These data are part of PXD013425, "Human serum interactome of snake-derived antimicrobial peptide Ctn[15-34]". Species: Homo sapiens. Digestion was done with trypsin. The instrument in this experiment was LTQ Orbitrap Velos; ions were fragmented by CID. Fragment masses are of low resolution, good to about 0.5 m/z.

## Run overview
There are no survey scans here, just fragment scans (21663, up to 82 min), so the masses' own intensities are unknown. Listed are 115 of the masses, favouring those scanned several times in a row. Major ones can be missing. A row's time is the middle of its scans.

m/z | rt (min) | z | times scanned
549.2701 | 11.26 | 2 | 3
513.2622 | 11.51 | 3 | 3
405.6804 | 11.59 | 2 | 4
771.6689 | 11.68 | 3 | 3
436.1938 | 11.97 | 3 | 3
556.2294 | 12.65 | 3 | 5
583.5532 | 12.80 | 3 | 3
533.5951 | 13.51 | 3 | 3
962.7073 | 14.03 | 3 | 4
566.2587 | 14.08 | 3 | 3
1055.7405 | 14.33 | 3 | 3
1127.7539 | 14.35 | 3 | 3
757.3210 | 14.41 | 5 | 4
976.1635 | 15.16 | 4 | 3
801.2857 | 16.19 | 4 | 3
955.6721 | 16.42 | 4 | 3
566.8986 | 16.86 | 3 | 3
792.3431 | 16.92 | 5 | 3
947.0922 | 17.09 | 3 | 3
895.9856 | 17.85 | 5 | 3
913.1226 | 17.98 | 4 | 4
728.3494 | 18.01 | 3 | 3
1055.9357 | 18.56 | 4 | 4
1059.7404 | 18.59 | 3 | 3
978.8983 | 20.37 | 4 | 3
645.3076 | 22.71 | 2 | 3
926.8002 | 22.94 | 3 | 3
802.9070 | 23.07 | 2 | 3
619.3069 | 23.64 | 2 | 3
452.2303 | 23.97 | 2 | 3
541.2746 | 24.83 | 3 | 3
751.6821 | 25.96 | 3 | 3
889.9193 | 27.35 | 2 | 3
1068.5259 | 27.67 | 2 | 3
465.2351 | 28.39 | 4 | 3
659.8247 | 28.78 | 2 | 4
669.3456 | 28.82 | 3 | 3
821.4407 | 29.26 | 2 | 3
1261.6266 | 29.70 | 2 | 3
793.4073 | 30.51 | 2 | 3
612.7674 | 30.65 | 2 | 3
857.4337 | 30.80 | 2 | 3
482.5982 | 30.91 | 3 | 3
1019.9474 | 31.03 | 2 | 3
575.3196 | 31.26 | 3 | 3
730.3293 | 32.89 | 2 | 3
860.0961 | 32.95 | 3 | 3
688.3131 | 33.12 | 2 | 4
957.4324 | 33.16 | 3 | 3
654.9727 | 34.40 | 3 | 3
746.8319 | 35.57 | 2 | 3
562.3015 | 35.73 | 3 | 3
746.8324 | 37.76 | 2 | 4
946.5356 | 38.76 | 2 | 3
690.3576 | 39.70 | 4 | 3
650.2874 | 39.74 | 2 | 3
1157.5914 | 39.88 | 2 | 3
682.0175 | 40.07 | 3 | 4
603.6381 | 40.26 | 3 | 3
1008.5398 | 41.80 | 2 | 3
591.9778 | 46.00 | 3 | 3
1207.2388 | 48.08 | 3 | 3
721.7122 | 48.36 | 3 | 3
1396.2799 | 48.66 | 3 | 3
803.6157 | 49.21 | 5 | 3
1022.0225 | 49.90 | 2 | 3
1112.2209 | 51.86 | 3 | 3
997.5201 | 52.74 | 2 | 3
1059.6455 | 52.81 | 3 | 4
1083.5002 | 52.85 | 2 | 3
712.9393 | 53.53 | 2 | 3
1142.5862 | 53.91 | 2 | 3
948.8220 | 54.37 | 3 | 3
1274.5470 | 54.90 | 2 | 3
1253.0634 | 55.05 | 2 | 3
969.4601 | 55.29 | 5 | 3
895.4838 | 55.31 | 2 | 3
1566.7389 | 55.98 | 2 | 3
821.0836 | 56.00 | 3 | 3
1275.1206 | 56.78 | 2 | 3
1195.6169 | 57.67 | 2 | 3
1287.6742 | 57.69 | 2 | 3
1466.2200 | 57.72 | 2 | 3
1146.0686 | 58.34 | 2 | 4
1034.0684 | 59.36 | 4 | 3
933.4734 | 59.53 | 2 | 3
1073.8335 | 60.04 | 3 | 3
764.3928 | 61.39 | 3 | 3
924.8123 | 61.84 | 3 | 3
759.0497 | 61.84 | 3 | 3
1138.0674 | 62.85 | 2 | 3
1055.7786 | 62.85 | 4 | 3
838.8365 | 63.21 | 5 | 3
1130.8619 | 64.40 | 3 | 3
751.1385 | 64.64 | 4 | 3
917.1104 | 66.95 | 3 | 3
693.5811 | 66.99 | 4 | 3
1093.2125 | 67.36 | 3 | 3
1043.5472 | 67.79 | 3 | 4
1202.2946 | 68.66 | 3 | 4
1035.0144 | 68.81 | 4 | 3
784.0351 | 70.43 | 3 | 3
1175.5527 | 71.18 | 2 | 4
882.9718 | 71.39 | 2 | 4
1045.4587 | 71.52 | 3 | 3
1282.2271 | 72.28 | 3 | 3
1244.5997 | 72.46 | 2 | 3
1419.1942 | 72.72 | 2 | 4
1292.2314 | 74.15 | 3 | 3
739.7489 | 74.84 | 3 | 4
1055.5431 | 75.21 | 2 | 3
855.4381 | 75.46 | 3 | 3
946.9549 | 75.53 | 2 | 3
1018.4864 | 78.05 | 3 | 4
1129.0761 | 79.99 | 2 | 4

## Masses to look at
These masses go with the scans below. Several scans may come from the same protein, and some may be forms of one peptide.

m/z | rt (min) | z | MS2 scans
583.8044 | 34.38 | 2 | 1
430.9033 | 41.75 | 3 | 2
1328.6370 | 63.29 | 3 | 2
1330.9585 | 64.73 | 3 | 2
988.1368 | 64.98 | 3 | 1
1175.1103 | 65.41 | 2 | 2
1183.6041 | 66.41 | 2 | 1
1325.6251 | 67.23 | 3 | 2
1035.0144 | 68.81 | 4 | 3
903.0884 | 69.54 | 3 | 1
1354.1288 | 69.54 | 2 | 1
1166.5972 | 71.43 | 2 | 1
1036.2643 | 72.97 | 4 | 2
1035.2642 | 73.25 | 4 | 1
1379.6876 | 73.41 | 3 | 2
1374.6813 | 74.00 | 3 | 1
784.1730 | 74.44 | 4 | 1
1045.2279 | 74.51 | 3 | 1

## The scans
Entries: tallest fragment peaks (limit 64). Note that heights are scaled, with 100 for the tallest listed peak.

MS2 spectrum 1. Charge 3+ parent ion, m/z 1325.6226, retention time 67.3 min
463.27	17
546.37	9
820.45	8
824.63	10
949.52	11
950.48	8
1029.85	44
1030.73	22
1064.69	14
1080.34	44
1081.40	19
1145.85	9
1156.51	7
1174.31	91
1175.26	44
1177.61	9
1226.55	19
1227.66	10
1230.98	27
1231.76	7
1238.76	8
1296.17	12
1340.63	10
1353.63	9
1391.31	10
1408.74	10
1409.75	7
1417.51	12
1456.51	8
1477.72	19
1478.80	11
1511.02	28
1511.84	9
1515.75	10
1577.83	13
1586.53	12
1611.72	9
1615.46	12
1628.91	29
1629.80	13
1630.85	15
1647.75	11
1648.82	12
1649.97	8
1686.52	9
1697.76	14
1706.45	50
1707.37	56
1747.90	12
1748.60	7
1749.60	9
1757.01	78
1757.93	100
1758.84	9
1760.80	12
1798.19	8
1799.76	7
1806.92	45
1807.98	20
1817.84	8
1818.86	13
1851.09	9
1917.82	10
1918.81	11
Candidates, best first:
1. HLIVTPSGC(triox)GEQNMIGMTPTVIAVHYLDETEQWEK, probability 80%
2. something unlisted, probability 20%
Annotated peaks: 1174.31 y(20)++; 1757.01 y(31)++; 1706.45 y(30)++; 1080.34 y(18)++; 1029.85 y(17)++; 1628.91 b(15)+ or b(30)++; 1230.98 y(21)++; 1477.72 y(11)+; 463.27 b(4)+; 1630.85 y(13)-NH3+; 1064.69 y(8)+; 1296.17 y(22)++; 1760.80 y(14)+; 1747.90 y(31)-H2O++; 1648.82 y(13)+ M+1; 1417.51 y(24)++; 1647.75 y(13)+; 949.52 y(7)+; 1918.81 b(18)+ M+1; 1478.80 y(11)+ M+1; 824.63 y(13)++; 1340.63 y(10)+; 1515.75 b(14)+; 1917.82 b(18)+; 546.37 b(5)-H2O+; 1145.85 y(19)++; 1177.61 y(9)+; 1611.72 b(15)-NH3+; 1353.63 y(23)++; 820.45 y(6)+; 950.48 y(7)+ M+1; 1456.51 b(27)++; 1799.76 b(17)-NH3+

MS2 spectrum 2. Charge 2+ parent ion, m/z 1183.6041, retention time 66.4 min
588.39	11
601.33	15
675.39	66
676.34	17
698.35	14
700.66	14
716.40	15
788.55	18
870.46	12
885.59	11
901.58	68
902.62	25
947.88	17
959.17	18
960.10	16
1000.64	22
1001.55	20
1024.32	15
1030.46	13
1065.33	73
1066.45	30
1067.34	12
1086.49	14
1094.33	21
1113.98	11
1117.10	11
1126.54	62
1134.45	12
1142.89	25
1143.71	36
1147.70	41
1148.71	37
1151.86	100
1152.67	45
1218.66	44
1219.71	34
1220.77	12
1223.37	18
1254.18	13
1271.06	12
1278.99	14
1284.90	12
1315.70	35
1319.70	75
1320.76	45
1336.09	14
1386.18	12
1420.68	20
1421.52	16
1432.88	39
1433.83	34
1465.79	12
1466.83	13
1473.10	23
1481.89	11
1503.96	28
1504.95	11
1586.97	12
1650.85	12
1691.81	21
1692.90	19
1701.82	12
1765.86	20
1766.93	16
Candidates, best first:
1. NNN(deam)EKDM(ox)ALTAFVLISLQEAK, probability 45%
2. NN(deam)NEKDM(ox)ALTAFVLISLQEAK, probability 40%
3. N(deam)NNEKDM(ox)ALTAFVLISLQEAK, probability 15%
Annotated peaks (best match): 1319.70 y(12)+; 901.58 y(8)+; 675.39 y(6)+; 1126.54 y(20)++; 1320.76 y(12)+ M+1; 1218.66 y(11)+; 1147.70 y(10)+; 1432.88 y(13)+; 1148.71 y(10)+ M+1; 1219.71 y(11)+ M+1; 1433.83 y(13)+ M+1; 1503.96 y(14)+; 902.62 y(8)+ M+1; 1000.64 y(9)+; 1691.81 b(15)+; 1765.86 y(16)+; 1692.90 b(15)+ M+1; 788.55 y(7)+; 947.88 y(17)++; 676.34 y(6)+ M+1; 1766.93 y(16)+ M+1; 601.33 b(5)+; 716.40 b(6)+; 698.35 b(6)-H2O+; 1030.46 b(9)-NH3+; 1466.83 b(13)+ M+1; 1650.85 y(15)+; 1465.79 b(13)+; 588.39 y(5)+; 1504.95 y(14)+ M+1

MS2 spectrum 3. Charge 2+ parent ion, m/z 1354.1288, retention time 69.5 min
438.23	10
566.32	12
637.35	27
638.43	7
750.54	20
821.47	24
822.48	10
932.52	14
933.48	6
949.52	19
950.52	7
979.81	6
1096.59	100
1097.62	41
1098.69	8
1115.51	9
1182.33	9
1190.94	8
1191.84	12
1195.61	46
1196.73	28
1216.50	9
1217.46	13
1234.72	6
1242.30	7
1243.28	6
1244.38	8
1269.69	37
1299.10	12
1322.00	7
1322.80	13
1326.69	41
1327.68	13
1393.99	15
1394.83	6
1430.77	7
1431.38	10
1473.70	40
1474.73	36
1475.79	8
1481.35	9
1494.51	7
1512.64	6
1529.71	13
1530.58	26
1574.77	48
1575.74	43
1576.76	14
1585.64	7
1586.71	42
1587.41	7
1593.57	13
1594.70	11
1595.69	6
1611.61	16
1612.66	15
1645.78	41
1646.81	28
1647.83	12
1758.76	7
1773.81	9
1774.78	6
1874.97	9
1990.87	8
Candidates, best first:
1. YYGGGYGS(fo)TQATFMVFQALAQYQK, probability 70%
2. YYGGGYGST(fo)QATFMVFQALAQYQK, probability 5%
3. something unlisted, probability 25%
Annotated peaks (best match): 1096.59 y(9)+; 1574.77 y(13)+; 1195.61 y(10)+; 1575.74 y(13)+ M+1; 1097.62 y(9)+ M+1; 1645.78 y(14)+; 1326.69 y(11)+; 1473.70 y(12)+; 1474.73 y(12)+ M+1; 1646.81 y(14)+ M+1; 1196.73 y(10)+ M+1; 637.35 y(5)+; 821.47 y(7)+; 750.54 y(6)+; 949.52 y(8)+; 1611.61 b(15)+; 1612.66 b(15)+ M+1; 932.52 y(8)-NH3+; 1327.68 y(11)+ M+1; 1593.57 b(15)-H2O+; 1217.46 b(12)-NH3+; 566.32 y(4)+; 438.23 y(3)+; 822.48 y(7)+ M+1; 1115.51 b(11)-H2O+; 1773.81 y(15)+; 1216.50 b(12)-H2O+; 1874.97 y(16)+; 1190.94 y(22)++; 1758.76 b(16)+; 638.43 y(5)+ M+1; 1494.51 b(14)-H2O+; 950.52 y(8)+ M+1; 1774.78 y(15)+ M+1; 1512.64 b(14)+; 933.48 y(8)-NH3+ M+1

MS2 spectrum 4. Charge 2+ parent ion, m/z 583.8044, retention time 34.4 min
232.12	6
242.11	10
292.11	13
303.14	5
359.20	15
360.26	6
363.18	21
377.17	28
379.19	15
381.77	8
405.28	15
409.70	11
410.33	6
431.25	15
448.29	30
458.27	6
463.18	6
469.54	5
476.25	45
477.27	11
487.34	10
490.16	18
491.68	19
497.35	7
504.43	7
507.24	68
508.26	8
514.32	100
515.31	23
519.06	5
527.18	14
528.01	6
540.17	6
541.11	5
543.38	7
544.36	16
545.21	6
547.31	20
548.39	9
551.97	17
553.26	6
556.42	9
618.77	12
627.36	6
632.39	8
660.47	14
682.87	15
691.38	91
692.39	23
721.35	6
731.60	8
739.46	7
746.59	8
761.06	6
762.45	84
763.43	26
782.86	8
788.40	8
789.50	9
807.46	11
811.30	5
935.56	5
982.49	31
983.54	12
Candidates, best first:
1. IAGYALAQM(ox)GR, probability 99%
Annotated peaks: 691.38 y(6)+; 762.45 y(7)+; 507.24 y(4)+; 476.25 b(5)+; 982.49 y(9)+; 448.29 a(5)+; 377.17 a(4)+; 763.43 y(7)+ M+1; 692.39 y(6)+ M+1; 491.68 y(9)++; 379.19 y(3)+; 405.28 b(4)+; 660.47 b(7)+; 527.18 y(10)++; 983.54 y(9)+ M+1; 477.27 b(5)+ M+1; 242.11 b(3)+; 788.40 b(8)+; 381.77 y(7)++; 632.39 a(7)+; 508.26 y(4)+ M+1; 232.12 y(2)+; 458.27 b(5)-H2O+; 463.18 y(8)++; 935.56 b(9)+

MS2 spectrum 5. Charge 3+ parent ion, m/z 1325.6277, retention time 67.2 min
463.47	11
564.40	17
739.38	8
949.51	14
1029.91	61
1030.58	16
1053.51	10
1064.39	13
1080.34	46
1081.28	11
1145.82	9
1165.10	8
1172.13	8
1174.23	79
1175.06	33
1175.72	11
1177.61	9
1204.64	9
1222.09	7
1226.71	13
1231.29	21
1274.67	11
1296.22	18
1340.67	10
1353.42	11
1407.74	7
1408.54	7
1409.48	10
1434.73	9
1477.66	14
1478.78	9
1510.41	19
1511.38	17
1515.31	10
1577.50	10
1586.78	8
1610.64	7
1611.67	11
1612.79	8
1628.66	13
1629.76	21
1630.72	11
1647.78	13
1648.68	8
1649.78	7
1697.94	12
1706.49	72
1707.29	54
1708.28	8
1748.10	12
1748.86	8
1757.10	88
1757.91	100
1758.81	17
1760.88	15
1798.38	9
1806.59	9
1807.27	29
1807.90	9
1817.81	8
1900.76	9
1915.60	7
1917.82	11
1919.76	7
Candidates, best first:
1. HLIVTPSGC(triox)GEQNMIGMTPTVIAVHYLDETEQWEK, probability 80%
2. something unlisted, probability 20%
Annotated peaks: 1757.10 y(31)++; 1174.23 y(20)++; 1706.49 y(30)++; 1029.91 y(17)++; 1080.34 y(18)++; 1629.76 y(13)-H2O+; 1510.41 y(26)++; 1296.22 y(22)++; 564.40 b(5)+; 1760.88 y(14)+; 1477.66 y(11)+; 949.51 y(7)+; 1647.78 y(13)+; 1628.66 b(15)+ or b(30)++; 1064.39 y(8)+; 1353.42 y(23)++; 1917.82 b(18)+; 1611.67 b(15)-NH3+; 1340.67 y(10)+; 1177.61 y(9)+; 1204.64 y(32)+++; 1145.82 y(19)++; 1478.78 y(11)+ M+1; 1806.59 y(32)++; 1648.68 y(13)+ M+1; 1612.79 b(15)-NH3+ M+1; 739.38 y(11)++; 1610.64 b(15)-H2O+; 1919.76 y(34)++

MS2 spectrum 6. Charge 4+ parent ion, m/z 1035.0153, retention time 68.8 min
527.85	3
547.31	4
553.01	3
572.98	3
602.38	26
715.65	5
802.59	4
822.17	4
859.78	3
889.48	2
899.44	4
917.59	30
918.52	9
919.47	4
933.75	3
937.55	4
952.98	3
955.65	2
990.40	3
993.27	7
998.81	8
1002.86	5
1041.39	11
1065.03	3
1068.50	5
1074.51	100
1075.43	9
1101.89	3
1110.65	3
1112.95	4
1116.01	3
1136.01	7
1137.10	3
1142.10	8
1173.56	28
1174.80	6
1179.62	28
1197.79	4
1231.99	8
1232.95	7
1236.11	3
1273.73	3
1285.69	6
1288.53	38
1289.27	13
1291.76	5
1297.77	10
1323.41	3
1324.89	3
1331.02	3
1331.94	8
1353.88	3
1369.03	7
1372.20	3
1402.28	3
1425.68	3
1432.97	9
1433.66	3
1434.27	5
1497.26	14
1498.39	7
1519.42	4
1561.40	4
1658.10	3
Candidates, best first:
1. NNNEKDM(ox)ALTAFVLISLQEAKDIC(cam)EEQVN(deam)SLPGSITK, probability 80%
2. something unlisted, probability 20%
Annotated peaks: 1074.51 b(19)++ or b(28)+++; 1288.53 b(23)++; 917.59 y(9)+; 1179.62 b(31)+++; 602.38 y(6)+; 1497.26 b(26)++; 1041.39 b(27)+++; 1297.77 y(35)-H2O+++ or b(35)+++; 1432.97 b(25)++; 918.52 y(9)+ M+1; 1231.99 b(22)++; 1561.40 b(27)++; 802.59 y(8)+; 899.44 y(9)-H2O+; 1273.73 y(12)+; 889.48 b(16)++

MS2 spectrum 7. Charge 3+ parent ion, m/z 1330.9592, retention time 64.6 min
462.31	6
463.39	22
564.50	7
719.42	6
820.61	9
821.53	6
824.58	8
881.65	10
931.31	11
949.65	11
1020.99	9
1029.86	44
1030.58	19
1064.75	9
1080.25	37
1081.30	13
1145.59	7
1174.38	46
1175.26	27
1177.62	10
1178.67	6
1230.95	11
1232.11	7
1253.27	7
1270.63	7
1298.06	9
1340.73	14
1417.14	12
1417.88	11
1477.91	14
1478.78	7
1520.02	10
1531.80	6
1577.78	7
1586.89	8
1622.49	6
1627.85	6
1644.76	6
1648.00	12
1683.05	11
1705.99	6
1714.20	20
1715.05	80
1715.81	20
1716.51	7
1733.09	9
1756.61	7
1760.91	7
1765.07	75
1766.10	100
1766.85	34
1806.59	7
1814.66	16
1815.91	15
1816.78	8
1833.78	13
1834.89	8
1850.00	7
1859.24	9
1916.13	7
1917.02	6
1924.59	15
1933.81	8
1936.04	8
Candidates, best first:
1. HLIVTPSGC(triox)GEQNM(ox)IGMTPTVIAVHYLDETEQWEK, probability 80%
2. something unlisted, probability 20%
Annotated peaks: 1765.07 y(31)++; 1174.38 y(20)++; 1029.86 y(17)++; 1080.25 y(18)++; 463.39 b(4)+; 1714.20 y(30)++; 1814.66 y(32)++; 1815.91 b(17)-NH3+; 1477.91 y(11)+; 1340.73 y(10)+; 1648.00 y(13)+; 1230.95 y(21)++; 949.65 y(7)+; 1177.62 y(9)+; 1064.75 y(8)+; 820.61 y(6)+; 824.58 y(13)++; 1816.78 b(17)-NH3+ M+1; 1478.78 y(11)+ M+1; 1916.13 b(18)-H2O+; 564.50 b(5)+; 1270.63 b(12)+; 1145.59 y(19)++; 1760.91 y(14)+; 462.31 y(3)+; 719.42 y(5)+; 1644.76 b(15)+; 1622.49 y(28)++; 1178.67 y(9)+ M+1; 1531.80 b(14)+

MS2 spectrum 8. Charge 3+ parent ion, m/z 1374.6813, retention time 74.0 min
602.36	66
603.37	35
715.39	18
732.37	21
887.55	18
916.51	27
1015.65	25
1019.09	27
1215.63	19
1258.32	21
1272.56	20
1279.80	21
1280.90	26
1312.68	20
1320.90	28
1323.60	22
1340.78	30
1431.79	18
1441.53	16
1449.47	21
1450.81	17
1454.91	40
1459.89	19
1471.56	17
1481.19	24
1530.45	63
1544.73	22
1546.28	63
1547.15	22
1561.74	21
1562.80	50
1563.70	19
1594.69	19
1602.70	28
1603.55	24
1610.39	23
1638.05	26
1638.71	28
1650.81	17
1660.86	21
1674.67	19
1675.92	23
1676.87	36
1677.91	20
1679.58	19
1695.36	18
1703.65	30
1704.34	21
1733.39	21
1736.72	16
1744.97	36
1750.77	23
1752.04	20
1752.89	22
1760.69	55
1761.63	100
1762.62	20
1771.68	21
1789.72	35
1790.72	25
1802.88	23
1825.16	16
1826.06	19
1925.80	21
Candidates, best first:
1. NN(deam)NEKDMALTAFVLISLQ(deam)EAKDIC(cam)EEQVNSLPGSITK, probability 25%
2. NNN(deam)EKDMALTAFVLISLQ(deam)EAKDIC(cam)EEQVNSLPGSITK, probability 25%
3. N(deam)NNEKDMALTAFVLISLQ(deam)EAKDIC(cam)EEQVNSLPGSITK, probability 25%
4. something unlisted, probability 25%
Annotated peaks (best match): 1761.63 y(32)++; 602.36 y(6)+; 1546.28 y(28)++; 1760.69 b(31)++; 1562.80 b(14)+; 1744.97 b(16)-H2O+; 603.37 y(6)+ M+1; 1789.72 y(16)+; 1638.71 y(30)++; 916.51 y(9)+; 1280.90 y(23)++; 1790.72 y(16)+ M+1; 1015.65 y(10)+; 1481.19 b(26)-H2O++; 1675.92 b(15)+; 1544.73 b(14)-H2O+ or y(14)-NH3+; 1660.86 b(29)++; 1704.34 b(30)++ or y(31)++; 1561.74 y(14)+; 1752.04 b(31)-H2O++; 1563.70 b(14)+ M+1; 715.39 y(7)+

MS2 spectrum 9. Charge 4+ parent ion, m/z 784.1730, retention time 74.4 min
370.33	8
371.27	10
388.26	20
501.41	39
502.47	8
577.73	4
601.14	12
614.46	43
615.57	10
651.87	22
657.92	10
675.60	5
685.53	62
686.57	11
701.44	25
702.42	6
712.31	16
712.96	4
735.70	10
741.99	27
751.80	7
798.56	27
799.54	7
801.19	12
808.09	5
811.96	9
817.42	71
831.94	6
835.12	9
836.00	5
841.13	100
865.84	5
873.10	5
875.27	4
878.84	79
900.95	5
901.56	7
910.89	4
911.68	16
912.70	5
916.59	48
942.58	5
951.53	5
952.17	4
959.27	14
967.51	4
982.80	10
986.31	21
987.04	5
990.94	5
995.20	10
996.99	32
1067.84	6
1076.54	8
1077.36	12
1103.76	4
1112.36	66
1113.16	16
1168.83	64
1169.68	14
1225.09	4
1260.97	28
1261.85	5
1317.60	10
Candidates, best first:
1. NRWEDPGKQLYNVEATSYALLALLQLK, probability 99%
Annotated peaks: 841.13 b(22)+++; 878.84 b(23)+++; 817.42 y(15)++ or b(21)+++; 1112.36 b(19)++; 1168.83 y(21)++ or b(20)++; 685.53 y(6)+; 916.59 b(24)+++; 614.46 y(5)+; 501.41 y(4)+; 996.99 b(26)+++; 1260.97 b(22)++; 798.56 y(7)+; 741.99 b(19)+++; 701.44 b(5)+; 388.26 y(3)+; 911.68 y(8)+; 959.27 b(25)+++; 601.14 b(15)+++; 801.19 b(13)++; 686.57 y(6)+ M+1; 1317.60 b(23)++; 995.20 b(17)++; 615.57 y(5)+ M+1; 982.80 y(9)+; 371.27 y(3)-NH3+; 811.96 y(22)+++; 502.47 y(4)+ M+1; 1076.54 b(18)++ or y(19)++; 370.33 y(3)-H2O+; 799.54 y(7)+ M+1; 702.42 b(5)+ M+1; 808.09 y(15)-H2O++; 900.95 b(15)++; 912.70 y(8)+ M+1; 951.53 b(16)++; 942.58 b(16)-H2O++; 1225.09 b(21)++

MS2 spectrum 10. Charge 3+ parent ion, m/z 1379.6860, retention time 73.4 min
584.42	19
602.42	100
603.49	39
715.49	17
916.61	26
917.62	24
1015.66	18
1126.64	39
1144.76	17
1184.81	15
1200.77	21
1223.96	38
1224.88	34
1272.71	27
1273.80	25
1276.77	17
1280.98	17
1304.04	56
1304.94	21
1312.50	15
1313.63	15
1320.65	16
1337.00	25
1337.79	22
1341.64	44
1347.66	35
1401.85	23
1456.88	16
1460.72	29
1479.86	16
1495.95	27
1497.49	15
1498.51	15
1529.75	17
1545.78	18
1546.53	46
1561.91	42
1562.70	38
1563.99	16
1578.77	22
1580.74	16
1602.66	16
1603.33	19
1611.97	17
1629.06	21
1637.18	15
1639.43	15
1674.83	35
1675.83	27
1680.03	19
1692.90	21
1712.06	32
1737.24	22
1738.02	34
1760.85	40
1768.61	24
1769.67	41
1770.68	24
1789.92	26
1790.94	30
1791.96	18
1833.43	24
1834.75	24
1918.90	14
Candidates, best first:
1. NNNEKDM(ox)ALTAFVLISLQEAKDIC(cam)EEQ(deam)VNSLPGSITK, probability 80%
2. NNNEKDM(ox)ALTAFVLISLQEAKDIC(cam)EEQVN(deam)SLPGSITK, probability 5%
3. NNNEKDM(ox)ALTAFVLISLQ(deam)EAKDIC(cam)EEQVNSLPGSITK, probability 5%
Annotated peaks (best match): 602.42 y(6)+; 1304.04 y(35)+++; 1546.53 y(28)++; 1561.91 b(27)++; 1769.67 y(32)++; 1126.64 y(11)-H2O+; 603.49 y(6)+ M+1; 1223.96 y(22)++; 1347.66 b(12)-H2O+; 1712.06 y(31)++ or b(30)++; 1790.94 y(16)+; 1460.72 y(26)++; 1495.95 y(27)++; 916.61 y(9)+; 1768.61 b(31)++; 1833.43 y(33)++; 584.42 y(6)-H2O+; 1015.66 y(10)+; 1791.96 y(16)+ M+1; 1545.78 y(14)-NH3+; 1280.98 y(23)++; 715.49 y(7)+; 1144.76 y(11)+; 1497.49 b(26)++; 1918.90 y(17)+

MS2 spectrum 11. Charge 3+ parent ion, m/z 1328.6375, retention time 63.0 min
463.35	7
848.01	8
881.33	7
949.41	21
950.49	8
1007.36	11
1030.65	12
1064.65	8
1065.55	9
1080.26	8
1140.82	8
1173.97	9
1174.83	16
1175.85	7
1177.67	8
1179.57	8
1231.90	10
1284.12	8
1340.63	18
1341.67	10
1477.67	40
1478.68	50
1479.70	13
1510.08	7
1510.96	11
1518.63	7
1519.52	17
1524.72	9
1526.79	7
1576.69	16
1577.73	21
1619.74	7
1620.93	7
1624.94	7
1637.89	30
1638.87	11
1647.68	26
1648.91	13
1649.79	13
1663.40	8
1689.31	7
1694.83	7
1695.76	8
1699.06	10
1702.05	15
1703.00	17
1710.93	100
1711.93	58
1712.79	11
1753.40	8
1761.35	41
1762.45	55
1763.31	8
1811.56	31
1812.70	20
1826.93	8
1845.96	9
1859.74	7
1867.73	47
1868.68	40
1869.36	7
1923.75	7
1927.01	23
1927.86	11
Candidates, best first:
1. HLIVTPSGC(cam)GEQNMIGMTPTVIAVHYLDETEQWEK, probability 99%
Annotated peaks: 1710.93 y(30)++; 1867.73 y(33)++; 1761.35 y(31)++; 1477.67 y(11)+; 1637.89 b(15)+; 1647.68 y(13)+; 1927.01 b(18)+; 949.41 y(7)+; 1340.63 y(10)+; 1576.69 y(12)+; 1702.05 y(30)-H2O++; 1927.86 b(18)+ M+1; 1638.87 b(15)+ M+1; 1007.36 y(26)+++; 1341.67 y(10)+ M+1; 1173.97 y(20)++; 1524.72 b(14)+; 1845.96 b(33)-H2O++; 1177.67 y(9)+; 950.49 y(7)+ M+1; 1695.76 b(16)+ M+1; 1080.26 y(18)++; 1064.65 y(8)+; 848.01 b(16)++; 1620.93 b(15)-NH3+; 1694.83 b(16)+; 1923.75 y(34)++; 1859.74 y(15)+; 1518.63 b(28)++; 881.33 y(14)++; 463.35 b(4)+; 1619.74 b(15)-H2O+

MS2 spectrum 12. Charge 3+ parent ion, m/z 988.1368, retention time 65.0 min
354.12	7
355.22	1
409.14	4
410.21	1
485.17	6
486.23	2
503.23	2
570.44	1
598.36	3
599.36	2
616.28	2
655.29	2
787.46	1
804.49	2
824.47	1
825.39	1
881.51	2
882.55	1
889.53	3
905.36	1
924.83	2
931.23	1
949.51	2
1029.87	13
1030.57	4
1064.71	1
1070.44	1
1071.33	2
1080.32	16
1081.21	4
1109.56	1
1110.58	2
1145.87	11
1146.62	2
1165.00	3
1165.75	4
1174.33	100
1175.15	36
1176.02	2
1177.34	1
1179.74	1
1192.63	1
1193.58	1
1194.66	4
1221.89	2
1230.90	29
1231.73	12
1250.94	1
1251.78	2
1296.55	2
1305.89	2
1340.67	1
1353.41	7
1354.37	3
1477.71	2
Candidates, best first:
1. EQNMIGMTPTVIAVHYLDETEQWEK, probability 99%
Annotated peaks: 1174.33 y(20)++; 1230.90 y(21)++; 1080.32 y(18)++; 1029.87 y(17)++; 1145.87 y(19)++; 354.12 b(3)-H2O+; 1353.41 y(23)++; 485.17 b(4)-H2O+; 598.36 b(5)-H2O+; 1165.00 y(20)-H2O++; 1296.55 y(22)++; 655.29 b(6)-H2O+; 804.49 b(7)+; 486.23 b(4)-H2O+ M+1; 355.22 b(3)-H2O+ M+1

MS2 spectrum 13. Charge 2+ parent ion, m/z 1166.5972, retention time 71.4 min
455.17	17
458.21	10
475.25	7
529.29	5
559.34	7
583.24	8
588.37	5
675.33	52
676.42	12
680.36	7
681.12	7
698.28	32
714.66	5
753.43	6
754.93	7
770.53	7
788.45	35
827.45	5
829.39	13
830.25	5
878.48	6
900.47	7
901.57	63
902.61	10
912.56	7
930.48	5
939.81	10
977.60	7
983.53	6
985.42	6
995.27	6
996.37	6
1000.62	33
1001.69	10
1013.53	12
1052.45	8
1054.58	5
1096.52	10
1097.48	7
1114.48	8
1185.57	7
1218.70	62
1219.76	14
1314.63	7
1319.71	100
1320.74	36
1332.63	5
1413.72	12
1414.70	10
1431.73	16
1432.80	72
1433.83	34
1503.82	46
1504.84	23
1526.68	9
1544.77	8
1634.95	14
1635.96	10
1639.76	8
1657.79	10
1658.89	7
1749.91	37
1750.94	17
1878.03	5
Candidates, best first:
1. NNN(-nh3)EKDMALTAFVLISLQEAK, probability 50%
2. N(-nh3)NNEKDMALTAFVLISLQEAK, probability 10%
3. NN(-nh3)NEKDMALTAFVLISLQEAK, probability 10%
4. something unlisted, probability 30%
Annotated peaks (best match): 1319.71 y(12)+; 1432.80 y(13)+; 901.57 y(8)+; 1218.70 y(11)+; 675.33 y(6)+; 1503.82 y(14)+; 1749.91 y(16)+; 1320.74 y(12)+ M+1; 788.45 y(7)+; 1433.83 y(13)+ M+1; 1000.62 y(9)+; 698.28 b(6)+; 1504.84 y(14)+ M+1; 455.17 b(4)+; 1750.94 y(16)+ M+1; 1431.73 b(13)+; 1219.76 y(11)+ M+1; 1634.95 y(15)+; 829.39 b(7)+; 1413.72 b(13)-H2O+; 676.42 y(6)+ M+1; 1013.53 b(9)+; 1657.79 b(15)+; 939.81 y(17)++; 1414.70 b(13)-H2O+ M+1; 902.61 y(8)+ M+1; 1635.96 y(15)+ M+1; 1096.52 b(10)-H2O+; 1001.69 y(9)+ M+1; 458.21 y(4)-NH3+; 1526.68 b(14)-H2O+; 1114.48 b(10)+; 583.24 b(5)+; 1639.76 b(15)-H2O+; 1544.77 b(14)+; 900.47 b(8)+; 1314.63 b(12)-H2O+; 1658.89 b(15)+ M+1; 770.53 y(7)-H2O+; 475.25 y(4)+; 1185.57 b(11)+; 680.36 b(6)-H2O+; 983.53 y(9)-NH3+; 985.42 a(9)+; 830.25 b(7)+ M+1; 588.37 y(5)+; 1332.63 b(12)+; 930.48 y(17)-H2O++; 1878.03 y(17)+

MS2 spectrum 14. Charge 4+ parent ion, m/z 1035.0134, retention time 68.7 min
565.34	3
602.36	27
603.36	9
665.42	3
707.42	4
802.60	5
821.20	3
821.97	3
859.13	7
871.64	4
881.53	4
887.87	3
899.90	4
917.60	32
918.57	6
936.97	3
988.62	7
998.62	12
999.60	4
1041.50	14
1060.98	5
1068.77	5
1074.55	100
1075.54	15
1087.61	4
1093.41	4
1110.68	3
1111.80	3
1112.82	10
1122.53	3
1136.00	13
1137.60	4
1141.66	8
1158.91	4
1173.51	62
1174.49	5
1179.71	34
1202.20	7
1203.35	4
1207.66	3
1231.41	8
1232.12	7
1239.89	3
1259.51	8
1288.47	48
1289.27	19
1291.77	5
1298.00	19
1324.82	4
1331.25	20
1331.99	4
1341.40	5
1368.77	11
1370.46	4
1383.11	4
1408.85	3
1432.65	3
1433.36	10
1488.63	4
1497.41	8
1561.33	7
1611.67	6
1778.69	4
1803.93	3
Candidates, best first:
1. NNNEKDM(ox)ALTAFVLISLQEAKDIC(cam)EEQVN(deam)SLPGSITK, probability 30%
2. NN(deam)NEKDM(ox)ALTAFVLISLQEAKDIC(cam)EEQVNSLPGSITK, probability 15%
3. NNN(deam)EKDM(ox)ALTAFVLISLQEAKDIC(cam)EEQVNSLPGSITK, probability 15%
4. N(deam)NNEKDM(ox)ALTAFVLISLQEAKDIC(cam)EEQVNSLPGSITK, probability 15%
5. something unlisted, probability 25%
Annotated peaks (best match): 1074.55 b(19)++; 1288.47 b(23)++; 1179.71 b(31)+++; 917.60 y(9)+; 602.36 y(6)+; 1331.25 b(36)+++; 1041.50 b(27)+++; 998.62 y(10)-H2O+ or b(26)+++; 1112.82 b(29)+++; 603.36 y(6)+ M+1; 1231.41 b(22)++; 1141.66 b(30)+++ or y(31)+++; 1497.41 b(26)++; 1561.33 b(27)++; 918.57 y(9)+ M+1; 802.60 y(8)+; 1432.65 b(25)++

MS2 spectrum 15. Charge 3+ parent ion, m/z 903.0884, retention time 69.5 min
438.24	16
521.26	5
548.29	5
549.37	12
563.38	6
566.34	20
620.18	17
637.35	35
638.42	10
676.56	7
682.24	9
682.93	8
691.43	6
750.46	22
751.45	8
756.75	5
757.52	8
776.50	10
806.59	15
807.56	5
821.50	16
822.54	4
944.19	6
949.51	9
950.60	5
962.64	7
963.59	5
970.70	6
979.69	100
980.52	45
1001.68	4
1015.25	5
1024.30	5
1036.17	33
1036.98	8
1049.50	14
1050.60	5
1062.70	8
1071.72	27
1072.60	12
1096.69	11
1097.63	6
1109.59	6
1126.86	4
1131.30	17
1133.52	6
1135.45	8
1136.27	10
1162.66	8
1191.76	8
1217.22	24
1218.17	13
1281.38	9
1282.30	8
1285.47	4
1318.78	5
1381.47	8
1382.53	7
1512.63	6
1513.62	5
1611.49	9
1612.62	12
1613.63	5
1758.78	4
Candidates, best first:
1. YYGGGYGS(fo)TQATFMVFQALAQYQK, probability 60%
2. YYGGGYGST(fo)QATFMVFQALAQYQK, probability 20%
3. something unlisted, probability 20%
Annotated peaks (best match): 979.69 b(18)++; 637.35 y(5)+; 1036.17 b(19)++; 1071.72 b(20)++; 1217.22 b(22)++; 750.46 y(6)+; 566.34 y(4)+; 438.24 y(3)+; 821.50 y(7)+; 806.59 b(15)++; 1096.69 y(9)+; 638.42 y(5)+ M+1; 682.24 b(13)-H2O++; 949.51 y(8)+; 1281.38 b(23)++; 1135.45 b(21)++; 1381.47 b(13)+; 1162.66 y(21)++; 1062.70 b(20)-H2O++; 751.45 y(6)+ M+1; 1382.53 b(13)+ M+1; 1097.63 y(9)+ M+1; 944.19 b(17)++; 691.43 b(13)++; 1512.63 b(14)+; 1133.52 b(11)+; 756.75 b(14)++; 950.60 y(8)+ M+1; 548.29 y(4)-H2O+; 1024.30 y(18)++; 1513.62 b(14)+ M+1; 822.54 y(7)+ M+1; 1758.78 b(16)+

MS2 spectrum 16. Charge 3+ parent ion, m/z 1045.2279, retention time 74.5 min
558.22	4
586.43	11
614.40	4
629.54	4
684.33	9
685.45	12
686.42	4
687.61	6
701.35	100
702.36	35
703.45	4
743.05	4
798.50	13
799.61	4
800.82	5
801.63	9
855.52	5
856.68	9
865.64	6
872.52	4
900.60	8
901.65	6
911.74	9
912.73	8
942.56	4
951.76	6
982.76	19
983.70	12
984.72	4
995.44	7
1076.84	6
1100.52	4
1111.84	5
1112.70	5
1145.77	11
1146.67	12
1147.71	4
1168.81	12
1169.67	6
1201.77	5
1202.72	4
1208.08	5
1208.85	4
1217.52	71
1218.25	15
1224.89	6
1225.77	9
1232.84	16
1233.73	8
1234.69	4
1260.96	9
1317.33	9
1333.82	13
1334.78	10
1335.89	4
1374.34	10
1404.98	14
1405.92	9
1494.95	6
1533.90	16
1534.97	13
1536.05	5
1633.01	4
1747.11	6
Same neutral mass as scan 9, in a different charge state and at about the same time. The peaks in common include scan 9's b(5)+, b(16)++, b(22)++, b(23)++, y(5)+, y(6)+, y(8)+ and y(9)+.
Candidates, best first:
1. NRWEDPGKQLYNVEATSYALLALLQLK, probability 99%
Annotated peaks: 701.35 b(5)+; 1217.52 y(22)++; 702.36 b(5)+ M+1; 982.76 y(9)+; 1232.84 y(11)+; 1533.90 y(14)+; 1404.98 y(13)+; 1333.82 y(12)+; 1534.97 y(14)+ M+1; 798.50 b(6)+ or y(7)+; 685.45 y(6)+; 1168.81 b(20)++ or y(21)++; 983.70 y(9)+ M+1; 1145.77 y(10)+; 586.43 b(4)+; 1334.78 y(12)+ M+1; 684.33 b(5)-NH3+; 1317.33 b(23)++; 911.74 y(8)+; 1405.92 y(13)+ M+1; 856.68 b(14)-H2O++; 1260.96 b(22)++; 1233.73 y(11)+ M+1; 1747.11 y(16)+; 951.76 b(16)++; 855.52 b(7)+; 686.42 y(6)+ M+1; 1633.01 y(15)+; 614.40 y(5)+; 942.56 b(16)-H2O++

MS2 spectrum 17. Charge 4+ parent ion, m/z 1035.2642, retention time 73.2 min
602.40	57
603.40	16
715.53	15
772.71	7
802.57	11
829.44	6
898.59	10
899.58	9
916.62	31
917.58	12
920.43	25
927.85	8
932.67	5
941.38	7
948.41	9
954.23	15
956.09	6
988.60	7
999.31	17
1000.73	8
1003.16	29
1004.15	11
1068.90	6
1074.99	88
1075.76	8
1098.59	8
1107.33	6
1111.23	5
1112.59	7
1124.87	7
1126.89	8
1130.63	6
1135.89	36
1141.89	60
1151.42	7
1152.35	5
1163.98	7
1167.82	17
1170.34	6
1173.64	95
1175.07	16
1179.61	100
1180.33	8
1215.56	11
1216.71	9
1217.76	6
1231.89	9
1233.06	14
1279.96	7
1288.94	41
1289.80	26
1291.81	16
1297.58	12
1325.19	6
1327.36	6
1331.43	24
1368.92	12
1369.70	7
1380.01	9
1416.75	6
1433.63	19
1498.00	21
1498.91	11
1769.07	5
Candidates, best first:
1. N(deam)NNEKDM(ox)ALTAFVLISLQEAKDIC(cam)EEQVNSLPGSITK selected as M+1, probability 25%
2. NN(deam)NEKDM(ox)ALTAFVLISLQEAKDIC(cam)EEQVNSLPGSITK selected as M+1, probability 20%
3. N(deam)N(deam)NEKDM(ox)ALTAFVLISLQEAKDIC(cam)EEQVNSLPGSITK, probability 10%
4. N(deam)NN(deam)EKDM(ox)ALTAFVLISLQEAKDIC(cam)EEQVNSLPGSITK, probability 10%
5. something unlisted, probability 35%
Annotated peaks (best match): 1179.61 b(31)+++ or y(32)+++; 1074.99 b(19)++ or b(28)+++; 1141.89 b(30)+++; 602.40 y(6)+; 1288.94 b(23)++; 916.62 y(9)+; 1331.43 b(36)+++; 1498.00 b(26)++; 1433.63 b(25)++; 603.40 y(6)+ M+1; 1175.07 b(21)++; 715.53 y(7)+; 1368.92 b(24)++; 917.58 y(9)+ M+1; 1297.58 b(35)+++ or y(35)-H2O+++; 802.57 y(8)+; 898.59 y(9)-H2O+; 1180.33 y(21)++; 1130.63 b(10)-H2O+

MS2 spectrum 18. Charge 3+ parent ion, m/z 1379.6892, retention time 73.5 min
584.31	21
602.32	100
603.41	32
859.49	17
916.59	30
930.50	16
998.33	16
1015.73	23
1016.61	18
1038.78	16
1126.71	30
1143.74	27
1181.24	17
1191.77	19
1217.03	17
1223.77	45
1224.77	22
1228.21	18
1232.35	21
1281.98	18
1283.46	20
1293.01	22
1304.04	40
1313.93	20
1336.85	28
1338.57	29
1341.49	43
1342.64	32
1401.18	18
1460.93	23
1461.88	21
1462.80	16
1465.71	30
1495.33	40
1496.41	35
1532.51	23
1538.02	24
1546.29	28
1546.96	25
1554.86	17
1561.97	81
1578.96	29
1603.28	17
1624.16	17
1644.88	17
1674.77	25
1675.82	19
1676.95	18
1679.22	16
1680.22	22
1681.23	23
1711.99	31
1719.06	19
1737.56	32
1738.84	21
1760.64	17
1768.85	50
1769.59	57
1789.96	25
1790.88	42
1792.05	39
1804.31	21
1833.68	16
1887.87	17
Candidates, best first:
1. NNNEKDM(ox)ALTAFVLISLQEAKDIC(cam)EEQVNSLPGSITK selected as M+1, probability 20%
2. NNN(deam)EKDM(ox)ALTAFVLISLQEAKDIC(cam)EEQVNSLPGSITK, probability 20%
3. NN(deam)NEKDM(ox)ALTAFVLISLQEAKDIC(cam)EEQVNSLPGSITK, probability 20%
4. N(deam)NNEKDM(ox)ALTAFVLISLQEAKDIC(cam)EEQVNSLPGSITK, probability 15%
5. something unlisted, probability 25%
Annotated peaks (best match): 602.32 y(6)+; 1561.97 y(14)+; 1768.85 y(32)++; 1223.77 y(22)++; 1341.49 y(36)+++; 1495.33 y(27)++; 603.41 y(6)+ M+1; 1126.71 y(11)-NH3+; 916.59 y(9)+; 1336.85 y(24)++; 1546.29 y(28)++; 1143.74 y(11)+; 1674.77 y(15)+; 1789.96 y(16)+; 1015.73 y(10)+; 584.31 y(6)-H2O+; 1675.82 y(15)+ M+1; 1016.61 y(10)+ M+1; 859.49 b(23)+++

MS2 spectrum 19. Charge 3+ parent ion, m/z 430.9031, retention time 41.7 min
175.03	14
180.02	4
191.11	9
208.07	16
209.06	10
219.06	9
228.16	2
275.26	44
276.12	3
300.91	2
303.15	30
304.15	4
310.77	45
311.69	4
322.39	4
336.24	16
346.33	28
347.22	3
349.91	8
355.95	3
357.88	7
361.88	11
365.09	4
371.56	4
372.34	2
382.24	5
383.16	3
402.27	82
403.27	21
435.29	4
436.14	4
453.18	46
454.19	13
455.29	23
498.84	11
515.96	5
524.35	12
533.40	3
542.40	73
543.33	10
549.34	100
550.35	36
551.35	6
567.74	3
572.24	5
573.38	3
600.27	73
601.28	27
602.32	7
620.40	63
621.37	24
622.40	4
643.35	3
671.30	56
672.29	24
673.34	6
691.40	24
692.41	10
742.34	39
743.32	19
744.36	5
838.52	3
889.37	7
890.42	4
Candidates, best first: none found

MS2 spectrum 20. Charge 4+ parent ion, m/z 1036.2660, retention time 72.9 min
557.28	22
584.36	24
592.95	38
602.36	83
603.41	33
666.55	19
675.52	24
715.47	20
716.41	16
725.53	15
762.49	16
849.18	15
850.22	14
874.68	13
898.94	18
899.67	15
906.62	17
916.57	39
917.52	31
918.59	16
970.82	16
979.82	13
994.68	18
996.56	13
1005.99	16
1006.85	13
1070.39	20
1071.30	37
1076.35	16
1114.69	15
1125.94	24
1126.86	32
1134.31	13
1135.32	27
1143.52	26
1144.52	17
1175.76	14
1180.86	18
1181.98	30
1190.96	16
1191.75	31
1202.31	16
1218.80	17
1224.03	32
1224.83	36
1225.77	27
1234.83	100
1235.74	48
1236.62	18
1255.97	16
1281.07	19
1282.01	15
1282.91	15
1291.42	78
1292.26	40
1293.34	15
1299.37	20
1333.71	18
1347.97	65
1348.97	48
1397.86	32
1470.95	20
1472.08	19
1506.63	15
Candidates, best first:
1. NNNEKDMALTAFVLISLQEAKDIC(cam)EEQVNSLPGSITK + a sodium ion in place of a proton (+21.982 Da) (site open), probability 90%
Annotated peaks: 1234.83 y(22)++ or b(22)++; 602.36 y(6)+; 1291.42 b(23)++ or y(23)++; 1347.97 y(24)++; 916.57 y(9)+; 603.41 y(6)+ M+1; 1181.98 y(32)+++; 675.52 b(12)++; 584.36 y(6)-H2O+; 1470.95 y(26)++; 715.47 y(7)+; 898.94 y(24)+++; 906.62 y(16)++; 1076.35 b(28)+++ or y(29)+++; 1005.99 y(18)++; 1506.63 y(27)++

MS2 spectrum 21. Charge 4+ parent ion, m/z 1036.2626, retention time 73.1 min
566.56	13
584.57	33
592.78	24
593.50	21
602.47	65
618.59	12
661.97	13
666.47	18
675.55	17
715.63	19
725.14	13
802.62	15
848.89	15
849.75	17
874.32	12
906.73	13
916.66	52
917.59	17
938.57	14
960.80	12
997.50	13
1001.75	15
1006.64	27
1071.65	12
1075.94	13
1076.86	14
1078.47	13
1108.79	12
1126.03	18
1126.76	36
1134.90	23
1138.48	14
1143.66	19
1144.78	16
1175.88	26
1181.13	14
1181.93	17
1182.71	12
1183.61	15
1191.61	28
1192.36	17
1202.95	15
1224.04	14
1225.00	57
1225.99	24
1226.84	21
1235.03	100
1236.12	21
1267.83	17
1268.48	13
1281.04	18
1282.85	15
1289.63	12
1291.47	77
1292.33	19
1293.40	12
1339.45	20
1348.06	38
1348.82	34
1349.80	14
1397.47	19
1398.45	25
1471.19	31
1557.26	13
Same precursor as scan 20 and at about the same time. The peaks in common include that scan's b(12)++, y(6)+, y(7)+, y(9)+, y(16)++, y(24)++ and y(26)++.
Candidates, best first:
1. NNNEKDMALTAFVLISLQEAKDIC(cam)EEQVNSLPGSITK and a sodium ion in place of a proton (+21.982 Da), position not fixed by the fragments, probability 90%
Annotated peaks: 1235.03 b(22)++ or y(22)++; 1291.47 y(23)++ or b(23)++; 602.47 y(6)+; 916.66 y(9)+; 1348.06 y(24)++; 1471.19 y(26)++; 1134.90 y(20)++; 1397.47 y(25)++; 715.63 y(7)+; 675.55 b(12)++; 802.62 y(8)+; 1557.26 y(28)++; 725.14 b(13)++; 906.73 y(16)++; 566.56 b(10)++

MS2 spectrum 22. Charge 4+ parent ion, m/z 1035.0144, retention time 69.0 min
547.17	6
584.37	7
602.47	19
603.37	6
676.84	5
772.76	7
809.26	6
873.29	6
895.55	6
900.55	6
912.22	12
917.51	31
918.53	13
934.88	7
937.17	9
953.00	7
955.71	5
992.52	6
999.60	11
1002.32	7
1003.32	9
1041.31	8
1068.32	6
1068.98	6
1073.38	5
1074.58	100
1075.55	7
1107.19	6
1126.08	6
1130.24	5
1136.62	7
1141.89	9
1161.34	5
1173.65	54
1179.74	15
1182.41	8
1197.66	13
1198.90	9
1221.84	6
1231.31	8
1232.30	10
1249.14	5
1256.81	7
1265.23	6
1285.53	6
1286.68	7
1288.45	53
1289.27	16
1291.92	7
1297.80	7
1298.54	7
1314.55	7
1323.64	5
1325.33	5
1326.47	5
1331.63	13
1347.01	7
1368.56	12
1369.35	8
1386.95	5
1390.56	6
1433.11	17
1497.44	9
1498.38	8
Candidates, best first:
1. NNNEKDM(ox)ALTAFVLISLQEAKDIC(cam)EEQVN(deam)SLPGSITK, probability 55%
2. NN(deam)NEKDM(ox)ALTAFVLISLQEAKDIC(cam)EEQVNSLPGSITK, probability 5%
3. N(deam)NNEKDM(ox)ALTAFVLISLQEAKDIC(cam)EEQVNSLPGSITK, probability 5%
4. NNN(deam)EKDM(ox)ALTAFVLISLQEAKDIC(cam)EEQVNSLPGSITK, probability 5%
5. something unlisted, probability 30%
Annotated peaks (best match): 1074.58 b(19)++; 1288.45 b(23)++; 917.51 y(9)+; 602.47 y(6)+; 1433.11 b(25)++; 918.53 y(9)+ M+1; 1368.56 b(24)++; 999.60 y(10)-NH3+; 937.17 b(17)-H2O++; 1497.44 b(26)++; 1141.89 y(31)+++ or b(30)+++; 584.37 y(6)-H2O+; 900.55 y(9)-NH3+; 603.37 y(6)+ M+1; 1386.95 y(25)++

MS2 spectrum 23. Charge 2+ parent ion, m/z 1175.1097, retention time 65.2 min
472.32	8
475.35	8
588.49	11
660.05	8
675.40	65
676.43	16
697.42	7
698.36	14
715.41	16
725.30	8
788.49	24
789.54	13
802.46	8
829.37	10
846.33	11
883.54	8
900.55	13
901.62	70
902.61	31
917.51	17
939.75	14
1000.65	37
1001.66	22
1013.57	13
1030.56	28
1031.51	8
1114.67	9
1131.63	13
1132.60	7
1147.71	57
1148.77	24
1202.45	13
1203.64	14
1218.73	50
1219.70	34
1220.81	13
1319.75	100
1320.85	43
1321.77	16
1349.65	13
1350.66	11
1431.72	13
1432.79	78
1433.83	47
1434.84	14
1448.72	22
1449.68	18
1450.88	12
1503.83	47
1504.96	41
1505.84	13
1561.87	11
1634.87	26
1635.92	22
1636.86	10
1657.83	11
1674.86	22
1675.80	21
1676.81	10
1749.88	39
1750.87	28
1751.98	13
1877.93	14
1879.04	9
Candidates, best first:
1. NNNEKDMALTAFVLISLQEAK, probability 99%
Annotated peaks: 1319.75 y(12)+; 1432.79 y(13)+; 901.62 y(8)+; 675.40 y(6)+; 1147.71 y(10)+; 1218.73 y(11)+; 1503.83 y(14)+; 1433.83 y(13)+ M+1; 1320.85 y(12)+ M+1; 1504.96 y(14)+ M+1; 1749.88 y(16)+; 1000.65 y(9)+; 1219.70 y(11)+ M+1; 902.61 y(8)+ M+1; 1030.56 b(9)+; 1750.87 y(16)+ M+1; 1634.87 y(15)+; 788.49 y(7)+; 1148.77 y(10)+ M+1; 1448.72 b(13)+; 1001.66 y(9)+ M+1; 1674.86 b(15)+; 1635.92 y(15)+ M+1; 1675.80 b(15)+ M+1; 1449.68 b(13)+ M+1; 917.51 b(8)+; 715.41 b(6)+; 676.43 y(6)+ M+1; 1877.93 y(17)+; 698.36 b(6)-NH3+; 939.75 y(17)++; 1013.57 b(9)-NH3+; 1131.63 b(10)+; 1431.72 b(13)-NH3+; 1349.65 b(12)+; 1202.45 b(11)+; 789.54 y(7)+ M+1; 1657.83 b(15)-NH3+; 588.49 y(5)+; 846.33 b(7)+; 1350.66 b(12)+ M+1; 1561.87 b(14)+; 829.37 b(7)-NH3+; 1879.04 y(17)+ M+1; 472.32 b(4)+; 883.54 y(8)-H2O+; 725.30 b(13)++; 475.35 y(4)+; 1031.51 b(9)+ M+1; 1132.60 b(10)+ M+1; 697.42 b(6)-H2O+

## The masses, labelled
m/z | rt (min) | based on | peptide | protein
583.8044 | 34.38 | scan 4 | IAGYALAQM(ox)GR | C3
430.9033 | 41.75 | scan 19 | unlabelled | -
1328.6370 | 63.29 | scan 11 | HLIVTPSGC(cam)GEQNMIGMTPTVIAVHYLDETEQWEK | C3
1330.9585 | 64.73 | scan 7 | HLIVTPSGC(triox)GEQNM(ox)IGMTPTVIAVHYLDETEQWEK (uncertain) | C3, if the peptide is right
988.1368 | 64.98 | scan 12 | EQNMIGMTPTVIAVHYLDETEQWEK | C3
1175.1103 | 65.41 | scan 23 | NNNEKDMALTAFVLISLQEAK | C3
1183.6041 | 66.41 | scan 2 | NNN(deam)EKDM(ox)ALTAFVLISLQEAK (site uncertain) | C3
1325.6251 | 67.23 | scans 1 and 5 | HLIVTPSGC(triox)GEQNMIGMTPTVIAVHYLDETEQWEK (uncertain) | C3, if the peptide is right
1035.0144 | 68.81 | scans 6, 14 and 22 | NNNEKDM(ox)ALTAFVLISLQEAKDIC(cam)EEQVN(deam)SLPGSITK (uncertain) | C3, if the peptide is right
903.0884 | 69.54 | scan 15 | YYGGGYGS(fo)TQATFMVFQALAQYQK (uncertain) | C3, if the peptide is right
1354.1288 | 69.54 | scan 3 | YYGGGYGS(fo)TQATFMVFQALAQYQK (uncertain) | C3, if the peptide is right
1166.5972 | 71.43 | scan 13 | NNN(-nh3)EKDMALTAFVLISLQEAK (only a guess) | C3, if the peptide is right
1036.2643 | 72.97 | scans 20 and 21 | NNNEKDMALTAFVLISLQEAKDIC(cam)EEQVNSLPGSITK and a sodium ion in place of a proton (+21.982 Da), position not fixed by the fragments | C3
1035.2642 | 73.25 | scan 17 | N(deam)NNEKDM(ox)ALTAFVLISLQEAKDIC(cam)EEQVNSLPGSITK selected as M+1 (only a guess) | C3, if the peptide is right
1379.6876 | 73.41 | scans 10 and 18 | NNNEKDM(ox)ALTAFVLISLQEAKDIC(cam)EEQ(deam)VNSLPGSITK (site uncertain) | C3
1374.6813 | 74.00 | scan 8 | NN(deam)NEKDMALTAFVLISLQ(deam)EAKDIC(cam)EEQVNSLPGSITK (only a guess) | C3, if the peptide is right
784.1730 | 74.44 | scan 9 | NRWEDPGKQLYNVEATSYALLALLQLK | C3
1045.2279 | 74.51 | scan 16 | NRWEDPGKQLYNVEATSYALLALLQLK | C3

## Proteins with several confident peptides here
- Scans 2, 4, 9, 10, 11, 12, 16, 20, 21 and 23: 6 peptides of Complement C3 (C3, P01024). These scans cover residues 1002-1036, 1135-1171, 1191-1201 and 1218-1244 of its 1663 residues. Scans 1, 3, 5, 6, 7, 8, 13, 14, 15, 17, 18 and 22 may belong here too.